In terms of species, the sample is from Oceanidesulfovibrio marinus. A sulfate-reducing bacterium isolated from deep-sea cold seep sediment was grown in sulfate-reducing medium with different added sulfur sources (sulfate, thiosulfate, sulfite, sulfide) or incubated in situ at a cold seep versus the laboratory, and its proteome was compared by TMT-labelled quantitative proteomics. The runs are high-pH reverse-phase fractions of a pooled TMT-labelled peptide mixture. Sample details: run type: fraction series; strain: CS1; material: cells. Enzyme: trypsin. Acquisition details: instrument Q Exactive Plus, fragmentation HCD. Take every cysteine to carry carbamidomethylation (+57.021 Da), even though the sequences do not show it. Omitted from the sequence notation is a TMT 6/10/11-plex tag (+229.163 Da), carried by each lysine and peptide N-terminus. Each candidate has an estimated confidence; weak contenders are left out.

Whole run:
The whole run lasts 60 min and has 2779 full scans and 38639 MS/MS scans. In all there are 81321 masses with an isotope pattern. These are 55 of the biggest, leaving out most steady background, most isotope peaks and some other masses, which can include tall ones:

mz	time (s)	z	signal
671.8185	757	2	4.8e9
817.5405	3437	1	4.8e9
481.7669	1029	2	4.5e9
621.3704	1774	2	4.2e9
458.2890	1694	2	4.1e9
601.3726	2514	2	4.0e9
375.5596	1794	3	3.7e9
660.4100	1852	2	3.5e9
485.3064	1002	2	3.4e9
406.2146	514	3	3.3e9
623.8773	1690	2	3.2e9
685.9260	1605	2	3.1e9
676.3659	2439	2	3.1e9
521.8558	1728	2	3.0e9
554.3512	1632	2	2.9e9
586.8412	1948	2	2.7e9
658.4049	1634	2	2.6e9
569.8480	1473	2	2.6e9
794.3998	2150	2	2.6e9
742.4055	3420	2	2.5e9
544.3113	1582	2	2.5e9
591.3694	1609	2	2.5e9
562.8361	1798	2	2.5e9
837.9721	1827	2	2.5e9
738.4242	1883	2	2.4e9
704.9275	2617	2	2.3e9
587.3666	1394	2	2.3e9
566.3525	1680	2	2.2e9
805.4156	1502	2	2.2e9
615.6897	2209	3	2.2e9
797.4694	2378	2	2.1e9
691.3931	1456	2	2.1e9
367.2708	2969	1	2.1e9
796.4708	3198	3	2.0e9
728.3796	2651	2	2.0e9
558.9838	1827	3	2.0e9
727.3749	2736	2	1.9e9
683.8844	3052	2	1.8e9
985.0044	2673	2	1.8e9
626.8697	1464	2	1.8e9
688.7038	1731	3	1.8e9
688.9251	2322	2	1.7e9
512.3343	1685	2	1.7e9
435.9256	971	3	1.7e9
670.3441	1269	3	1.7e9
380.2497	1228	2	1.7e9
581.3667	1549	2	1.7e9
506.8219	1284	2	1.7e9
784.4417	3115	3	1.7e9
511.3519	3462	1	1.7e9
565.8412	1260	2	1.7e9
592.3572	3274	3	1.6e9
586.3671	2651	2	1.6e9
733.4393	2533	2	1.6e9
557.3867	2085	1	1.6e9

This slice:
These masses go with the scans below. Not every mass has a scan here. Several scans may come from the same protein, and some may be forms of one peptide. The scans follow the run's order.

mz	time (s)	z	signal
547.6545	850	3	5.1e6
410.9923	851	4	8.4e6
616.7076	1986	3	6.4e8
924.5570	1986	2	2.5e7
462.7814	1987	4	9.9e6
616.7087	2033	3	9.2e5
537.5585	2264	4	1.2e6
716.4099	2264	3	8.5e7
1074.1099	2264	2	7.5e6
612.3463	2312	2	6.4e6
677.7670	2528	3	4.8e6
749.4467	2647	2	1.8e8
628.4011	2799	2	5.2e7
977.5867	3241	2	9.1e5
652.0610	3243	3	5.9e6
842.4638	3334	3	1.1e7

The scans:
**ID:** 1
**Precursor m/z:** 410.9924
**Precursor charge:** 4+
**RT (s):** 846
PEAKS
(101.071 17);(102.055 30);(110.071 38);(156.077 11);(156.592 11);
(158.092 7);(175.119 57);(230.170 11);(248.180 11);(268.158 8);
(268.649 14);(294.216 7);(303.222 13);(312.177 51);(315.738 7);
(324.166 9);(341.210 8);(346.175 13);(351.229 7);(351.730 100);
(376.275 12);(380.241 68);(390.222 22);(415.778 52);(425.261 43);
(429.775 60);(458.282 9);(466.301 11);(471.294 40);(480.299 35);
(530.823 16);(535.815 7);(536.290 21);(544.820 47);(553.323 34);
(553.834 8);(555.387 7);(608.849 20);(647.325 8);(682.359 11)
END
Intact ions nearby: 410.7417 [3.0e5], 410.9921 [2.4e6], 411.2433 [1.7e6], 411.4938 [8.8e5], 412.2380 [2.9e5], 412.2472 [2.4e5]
Annotation: 175.119 (y1), 312.177 (y2), 156.592 (y2(2+)), 425.261 (y3), 553.323 (y4), 682.359 (y5), 294.216 (b1(2+)), 351.730 (b2(2+)), 380.241 (b3(2+)), 429.775 (b4(2+)), 480.299 (b5(2+)), 544.820 (b6(2+)), 608.849 (b7(2+)), 158.092 (y1-NH3), 536.290 (y4-NH3), 268.649 (y4-NH3(2+)), 471.294 (b5-H2O(2+)), 535.815 (b6-H2O(2+)), 101.071 (immonium Q), 102.055 (immonium E), 110.071 (immonium H), 230.170 (tag ion)
Plausible peptides:
#1 KN(+0.98)GVTEQLHR	very high, 99%
Protein: CpsD/CapB family tyrosine-protein kinase (E8L03_01680, A0ABX6NAU7)

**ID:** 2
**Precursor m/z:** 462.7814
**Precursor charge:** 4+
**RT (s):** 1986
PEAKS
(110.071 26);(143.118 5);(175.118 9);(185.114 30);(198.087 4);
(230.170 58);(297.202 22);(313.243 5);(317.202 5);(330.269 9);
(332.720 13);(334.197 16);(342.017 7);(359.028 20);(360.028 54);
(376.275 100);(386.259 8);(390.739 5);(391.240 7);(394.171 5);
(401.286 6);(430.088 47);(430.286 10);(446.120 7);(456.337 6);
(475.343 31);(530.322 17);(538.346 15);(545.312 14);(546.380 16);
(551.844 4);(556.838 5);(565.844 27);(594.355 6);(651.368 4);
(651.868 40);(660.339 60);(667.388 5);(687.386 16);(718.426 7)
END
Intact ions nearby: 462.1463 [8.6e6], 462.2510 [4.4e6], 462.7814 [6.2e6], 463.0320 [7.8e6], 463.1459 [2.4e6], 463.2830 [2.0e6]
Annotation: 376.275 (y1), 475.343 (y2), 546.380 (y3), 718.426 (y5), 538.346 (y6(2+)), 317.202 (b1), 430.286 (b2), 545.312 (b3), 660.339 (b4), 565.844 (b6(2+)), 594.355 (b7(2+)), 651.868 (b8(2+)), 687.386 (b9(2+)), 556.838 (b6-H2O(2+)), 230.170 (tag ion)
Plausible peptides:
#1 SLDDLKGDAVK	very high, 99%
Protein: Molybdate ABC transporter substrate-binding protein (modA, A0A6P1ZHP4)

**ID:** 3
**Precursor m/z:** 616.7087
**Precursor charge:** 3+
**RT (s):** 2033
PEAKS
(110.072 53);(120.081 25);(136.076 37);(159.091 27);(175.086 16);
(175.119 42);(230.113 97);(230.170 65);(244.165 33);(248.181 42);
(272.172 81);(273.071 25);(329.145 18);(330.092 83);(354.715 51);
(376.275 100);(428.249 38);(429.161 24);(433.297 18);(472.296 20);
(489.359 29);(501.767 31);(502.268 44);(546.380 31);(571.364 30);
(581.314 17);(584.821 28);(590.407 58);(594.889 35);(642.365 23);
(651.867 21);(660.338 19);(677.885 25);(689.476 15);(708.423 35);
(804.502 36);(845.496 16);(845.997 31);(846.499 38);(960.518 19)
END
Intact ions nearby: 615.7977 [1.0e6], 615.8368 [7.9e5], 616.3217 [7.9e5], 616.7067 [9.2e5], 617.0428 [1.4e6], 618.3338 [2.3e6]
Same neutral mass as scan 2, at another charge. Shared peaks include scan 2's b4, b8(2+), y1 and y3.
Annotation: 376.275 (y1), 546.380 (y3), 594.889 (y7(2+)), 660.338 (b4), 651.867 (b8(2+)), 230.170 (tag ion)
Plausible peptides:
#1 SLDDLKGDAVK	high, 90%
Protein: Molybdate ABC transporter substrate-binding protein (modA, A0A6P1ZHP4)

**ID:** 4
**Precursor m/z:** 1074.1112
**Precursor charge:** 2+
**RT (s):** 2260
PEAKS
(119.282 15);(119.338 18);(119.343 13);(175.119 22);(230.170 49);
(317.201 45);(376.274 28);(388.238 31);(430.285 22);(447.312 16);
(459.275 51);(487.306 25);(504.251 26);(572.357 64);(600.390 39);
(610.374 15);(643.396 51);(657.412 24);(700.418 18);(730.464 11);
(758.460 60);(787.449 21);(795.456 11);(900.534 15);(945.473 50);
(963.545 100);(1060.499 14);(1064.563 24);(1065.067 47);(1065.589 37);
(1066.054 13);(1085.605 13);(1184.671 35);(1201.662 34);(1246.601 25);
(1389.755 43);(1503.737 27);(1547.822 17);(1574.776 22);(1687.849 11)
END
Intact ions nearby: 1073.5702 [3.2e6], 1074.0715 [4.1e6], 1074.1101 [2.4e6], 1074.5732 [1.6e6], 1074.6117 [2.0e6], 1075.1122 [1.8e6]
Annotation: 376.274 (y1), 447.312 (y2), 610.374 (y3), 795.456 (y5), 963.545 (y7), 1389.755 (y11), 1547.822 (y13), 317.201 (b1), 430.285 (b2), 487.306 (b3), 600.390 (b4), 657.412 (b5), 758.460 (b6), 1085.605 (b9), 1184.671 (b10), 730.464 (a6), 1065.589 (precursor-NH3(2+)), 230.170 (tag ion)
Plausible peptides:
#1 SIGIGTPETVPAGQYAK	very high, 99%
Protein: Molybdate ABC transporter substrate-binding protein (modA, A0A6P1ZHP4)

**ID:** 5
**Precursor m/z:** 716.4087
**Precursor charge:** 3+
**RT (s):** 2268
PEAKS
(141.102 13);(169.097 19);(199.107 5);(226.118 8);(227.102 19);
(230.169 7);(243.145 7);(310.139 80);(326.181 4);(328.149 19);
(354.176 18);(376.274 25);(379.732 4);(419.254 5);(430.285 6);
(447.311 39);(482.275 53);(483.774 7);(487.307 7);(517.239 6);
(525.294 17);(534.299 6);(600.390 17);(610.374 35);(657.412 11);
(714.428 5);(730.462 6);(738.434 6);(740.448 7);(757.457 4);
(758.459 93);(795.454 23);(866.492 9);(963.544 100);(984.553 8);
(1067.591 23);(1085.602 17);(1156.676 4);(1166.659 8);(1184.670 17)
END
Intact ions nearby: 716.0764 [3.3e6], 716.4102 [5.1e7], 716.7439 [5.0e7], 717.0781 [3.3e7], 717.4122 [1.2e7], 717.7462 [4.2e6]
The same neutral mass as scan 4, in a different charge state and at about the same time. Recurring here: that scan's b6, b9, b10, y1, y2, y3, y5 and y7.
Annotation: 376.274 (y1), 447.311 (y2), 610.374 (y3), 738.434 (y4), 795.454 (y5), 866.492 (y6), 963.544 (y7), 482.275 (y7(2+)), 430.285 (b2), 487.307 (b3), 600.390 (b4), 657.412 (b5), 758.459 (b6), 984.553 (b8), 1085.602 (b9), 1184.670 (b10), 740.448 (b6-H2O), 1067.591 (b9-H2O), 1166.659 (b10-H2O), 730.462 (a6), 1156.676 (a10), 141.102 (int(PA-CO)), 169.097 (int(PA)), 199.107 (int(TP)), 226.118 (int(PAG)), 227.102 (int(PE)), 310.139 (int(TPE-H2O)), 328.149 (int(TPE)), 354.176 (int(PAGQ)), 517.239 (int(PAGQY)), 230.169 (tag ion)
Plausible peptides:
#1 SIGIGTPETVPAGQYAK	very high, 99%
Protein: Molybdate ABC transporter substrate-binding protein (modA, A0A6P1ZHP4)

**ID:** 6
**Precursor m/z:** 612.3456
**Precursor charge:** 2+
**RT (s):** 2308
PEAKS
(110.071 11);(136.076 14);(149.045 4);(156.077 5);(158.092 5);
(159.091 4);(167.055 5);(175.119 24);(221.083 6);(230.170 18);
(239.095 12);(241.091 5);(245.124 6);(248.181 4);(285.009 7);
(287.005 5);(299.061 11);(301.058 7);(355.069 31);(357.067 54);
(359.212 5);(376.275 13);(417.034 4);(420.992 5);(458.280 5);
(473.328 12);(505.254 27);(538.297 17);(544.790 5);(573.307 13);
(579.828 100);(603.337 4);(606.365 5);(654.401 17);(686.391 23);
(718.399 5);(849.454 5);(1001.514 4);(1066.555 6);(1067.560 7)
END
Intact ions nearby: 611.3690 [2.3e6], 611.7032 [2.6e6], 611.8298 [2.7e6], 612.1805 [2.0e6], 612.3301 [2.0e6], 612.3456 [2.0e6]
Annotation: 175.119 (y1), 538.297 (y4), 359.212 (b1), 458.280 (b2), 686.391 (b4), 849.454 (b5), 158.092 (y1-NH3), 245.124 (y2-NH3), 603.337 (precursor-H2O(2+)), 136.076 (immonium Y), 230.170 (tag ion)
Plausible peptides:
#1 Q(+0.98)VLDYLSR	very high, 99%
Protein: Molybdate ABC transporter substrate-binding protein (modA, A0A6P1ZHP4)

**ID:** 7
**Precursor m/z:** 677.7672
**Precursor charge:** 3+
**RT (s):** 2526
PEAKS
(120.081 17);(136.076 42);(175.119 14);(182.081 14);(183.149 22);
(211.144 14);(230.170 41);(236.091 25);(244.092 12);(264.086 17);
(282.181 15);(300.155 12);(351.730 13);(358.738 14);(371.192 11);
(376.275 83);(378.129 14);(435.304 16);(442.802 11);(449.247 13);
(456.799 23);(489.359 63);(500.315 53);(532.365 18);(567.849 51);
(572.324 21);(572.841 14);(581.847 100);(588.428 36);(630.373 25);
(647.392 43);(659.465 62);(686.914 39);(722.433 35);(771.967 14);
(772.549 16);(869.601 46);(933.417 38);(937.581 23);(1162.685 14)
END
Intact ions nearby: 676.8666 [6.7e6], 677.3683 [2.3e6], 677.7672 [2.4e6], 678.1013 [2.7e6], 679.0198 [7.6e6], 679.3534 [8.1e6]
Annotation: 376.275 (y1), 489.359 (y2), 588.428 (y3), 659.465 (y4), 772.549 (y5), 869.601 (y6), 435.304 (y6(2+)), 358.738 (b2(2+)), 456.799 (b4(2+)), 500.315 (b5(2+)), 1162.685 (b6), 581.847 (b6(2+)), 630.373 (b7(2+)), 686.914 (b8(2+)), 722.433 (b9(2+)), 771.967 (b10(2+)), 572.841 (b6-H2O(2+)), 183.149 (int(PI-CO)), 211.144 (int(PI)), 282.181 (int(PIA)), 136.076 (immonium Y), 230.170 (tag ion)
Plausible peptides:
#1 EKPVSYPIAVLK	very high, 99%
Protein: Molybdate ABC transporter substrate-binding protein (modA, A0A6P1ZHP4)

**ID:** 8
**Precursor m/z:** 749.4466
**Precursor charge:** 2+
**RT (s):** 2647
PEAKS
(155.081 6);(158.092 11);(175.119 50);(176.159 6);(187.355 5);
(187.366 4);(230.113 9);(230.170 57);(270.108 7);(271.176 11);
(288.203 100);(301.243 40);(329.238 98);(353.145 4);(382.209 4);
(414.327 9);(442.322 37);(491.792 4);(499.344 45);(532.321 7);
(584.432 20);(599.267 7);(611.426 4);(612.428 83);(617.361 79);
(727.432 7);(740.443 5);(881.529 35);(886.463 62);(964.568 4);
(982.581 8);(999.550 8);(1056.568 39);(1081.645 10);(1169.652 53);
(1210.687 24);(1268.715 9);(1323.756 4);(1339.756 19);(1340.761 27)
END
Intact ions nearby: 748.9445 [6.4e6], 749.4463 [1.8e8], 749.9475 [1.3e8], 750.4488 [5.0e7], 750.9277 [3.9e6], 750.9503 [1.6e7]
Annotation: 175.119 (y1), 288.203 (y2), 617.361 (y5), 886.463 (y8), 999.550 (y9), 1056.568 (y10), 1169.652 (y11), 329.238 (b1), 442.322 (b2), 499.344 (b3), 612.428 (b4), 881.529 (b7), 982.581 (b8), 1081.645 (b9), 1210.687 (b10), 158.092 (y1-NH3), 271.176 (y2-NH3), 964.568 (b8-H2O), 301.243 (a1), 414.327 (a2), 584.432 (a4), 740.443 (precursor-H2O(2+)), 155.081 (int(PG)), 270.108 (int(PGD)), 599.267 (int(PGDTVE)), 230.170 (tag ion)
Plausible peptides:
#1 VIGLPGDTVEIR	very high, 99%
Protein: Signal peptidase I (lepB, A0A6P1ZBY3)

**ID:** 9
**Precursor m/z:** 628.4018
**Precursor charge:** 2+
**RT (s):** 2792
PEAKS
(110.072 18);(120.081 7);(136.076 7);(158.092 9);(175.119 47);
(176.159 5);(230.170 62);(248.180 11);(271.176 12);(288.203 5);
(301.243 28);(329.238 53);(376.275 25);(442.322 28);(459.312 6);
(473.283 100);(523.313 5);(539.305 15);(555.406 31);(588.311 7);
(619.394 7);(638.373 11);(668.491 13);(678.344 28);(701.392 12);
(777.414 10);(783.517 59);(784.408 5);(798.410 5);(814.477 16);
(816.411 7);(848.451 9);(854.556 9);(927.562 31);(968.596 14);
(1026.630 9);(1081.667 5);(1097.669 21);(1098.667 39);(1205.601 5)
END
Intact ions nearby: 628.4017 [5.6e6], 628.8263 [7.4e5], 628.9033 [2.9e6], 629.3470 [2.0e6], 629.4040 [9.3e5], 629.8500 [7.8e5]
Annotation: 175.119 (y1), 288.203 (y2), 473.283 (y4), 588.311 (y5), 701.392 (y6), 814.477 (y7), 927.562 (y8), 329.238 (b1), 442.322 (b2), 555.406 (b3), 668.491 (b4), 783.517 (b5), 854.556 (b6), 968.596 (b7), 158.092 (y1-NH3), 271.176 (y2-NH3), 301.243 (a1), 619.394 (precursor-H2O(2+)), 230.170 (tag ion)
Plausible peptides:
#1 VLLIDANLR	very high, 99%
Protein: CpsD/CapB family tyrosine-protein kinase (E8L03_01680, A0ABX6NAU7)

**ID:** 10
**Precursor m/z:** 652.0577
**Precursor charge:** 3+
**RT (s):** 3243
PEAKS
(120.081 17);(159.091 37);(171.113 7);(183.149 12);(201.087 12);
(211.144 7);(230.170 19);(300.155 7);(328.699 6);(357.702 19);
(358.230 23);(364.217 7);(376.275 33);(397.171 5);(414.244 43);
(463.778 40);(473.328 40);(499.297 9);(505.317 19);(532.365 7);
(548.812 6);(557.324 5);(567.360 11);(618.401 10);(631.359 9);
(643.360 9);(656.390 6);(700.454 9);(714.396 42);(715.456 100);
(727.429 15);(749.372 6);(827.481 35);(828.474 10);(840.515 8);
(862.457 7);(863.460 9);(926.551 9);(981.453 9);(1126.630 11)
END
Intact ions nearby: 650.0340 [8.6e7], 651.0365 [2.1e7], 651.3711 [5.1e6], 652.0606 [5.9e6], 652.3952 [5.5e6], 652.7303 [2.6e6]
Annotation: 376.275 (y1), 505.317 (y2), 618.401 (y3), 715.456 (y4), 358.230 (b2), 643.360 (b5), 714.396 (b6), 827.481 (b7), 926.551 (b8), 1126.630 (b10), 171.113 (int(AV)), 183.149 (int(IP-CO)), 201.087 (int(AE)), 211.144 (int(IP)), 300.155 (int(VAE)), 230.170 (tag ion)
Plausible peptides:
#1 AGDAVAIVAEIPLEK	very high, 99%
Protein: Molybdate ABC transporter substrate-binding protein (modA, A0A6P1ZHP4)

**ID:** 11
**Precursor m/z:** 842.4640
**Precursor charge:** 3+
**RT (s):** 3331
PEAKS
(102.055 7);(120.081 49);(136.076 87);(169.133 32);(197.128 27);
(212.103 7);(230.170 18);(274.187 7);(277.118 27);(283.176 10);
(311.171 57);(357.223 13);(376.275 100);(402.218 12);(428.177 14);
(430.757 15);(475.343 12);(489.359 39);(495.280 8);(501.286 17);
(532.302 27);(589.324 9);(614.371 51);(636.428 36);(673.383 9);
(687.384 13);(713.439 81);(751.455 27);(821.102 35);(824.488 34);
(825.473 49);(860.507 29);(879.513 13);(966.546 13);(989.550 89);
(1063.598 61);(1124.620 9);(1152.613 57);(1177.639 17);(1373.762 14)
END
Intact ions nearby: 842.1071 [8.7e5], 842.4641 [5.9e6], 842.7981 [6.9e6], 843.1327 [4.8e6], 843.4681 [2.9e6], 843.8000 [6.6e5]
Annotation: 376.275 (y1), 489.359 (y2), 636.428 (y3), 751.455 (y4), 879.513 (y5), 966.546 (y6), 1063.598 (y7), 532.302 (y7(2+)), 1177.639 (y8), 589.324 (y8(2+)), 1373.762 (y10), 687.384 (y10(2+)), 402.218 (b2), 501.286 (b3), 614.371 (b4), 713.439 (b5), 860.507 (b6), 989.550 (b7), 1152.613 (b8), 1124.620 (a8), 169.133 (int(PV-CO)), 197.128 (int(PV)), 212.103 (int(NP)), 277.118 (int(FE)), 311.171 (int(PVN)), 428.177 (int(PSQD)), 102.055 (immonium E), 120.081 (immonium F), 136.076 (immonium Y), 230.170 (tag ion)
Plausible peptides:
#1 GDVIVFEYPVNPSQDFIK	very high, 99%
Protein: Signal peptidase I (lepB, A0A6P1ZBY3)

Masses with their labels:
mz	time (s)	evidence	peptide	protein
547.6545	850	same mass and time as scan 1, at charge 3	KN(+0.98)GVTEQLHR	CpsD/CapB family tyrosine-protein kinase (A0ABX6NAU7)
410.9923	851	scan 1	KN(+0.98)GVTEQLHR	CpsD/CapB family tyrosine-protein kinase (A0ABX6NAU7)
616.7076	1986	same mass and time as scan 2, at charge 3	SLDDLKGDAVK	modA
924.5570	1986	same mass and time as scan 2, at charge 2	SLDDLKGDAVK	modA
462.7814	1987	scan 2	SLDDLKGDAVK	modA
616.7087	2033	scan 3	SLDDLKGDAVK	modA
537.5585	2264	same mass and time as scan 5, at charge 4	SIGIGTPETVPAGQYAK	modA
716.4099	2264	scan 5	SIGIGTPETVPAGQYAK	modA
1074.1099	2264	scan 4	SIGIGTPETVPAGQYAK	modA
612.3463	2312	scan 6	Q(+0.98)VLDYLSR	modA
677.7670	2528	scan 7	EKPVSYPIAVLK	modA
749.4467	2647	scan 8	VIGLPGDTVEIR	lepB
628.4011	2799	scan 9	VLLIDANLR	CpsD/CapB family tyrosine-protein kinase (A0ABX6NAU7)
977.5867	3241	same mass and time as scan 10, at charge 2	AGDAVAIVAEIPLEK	modA
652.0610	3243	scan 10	AGDAVAIVAEIPLEK	modA
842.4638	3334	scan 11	GDVIVFEYPVNPSQDFIK	lepB

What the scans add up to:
- Scans 1 and 9: 2 peptides of CpsD/CapB family tyrosine-protein kinase (E8L03_01680, A0ABX6NAU7). These scans cover residues 20-29 and 77-85 of its 229 residues.
- Scans 2, 3, 4, 5, 6, 7 and 10: 5 peptides of Molybdate ABC transporter substrate-binding protein (modA, A0A6P1ZHP4). These scans cover residues 124-151, 175-182 and 198-222 of its 254 residues.
- Scans 8 and 11: 2 peptides of Signal peptidase I (lepB, A0A6P1ZBY3). These scans cover residues 78-95 and 97-108 of its 200 residues.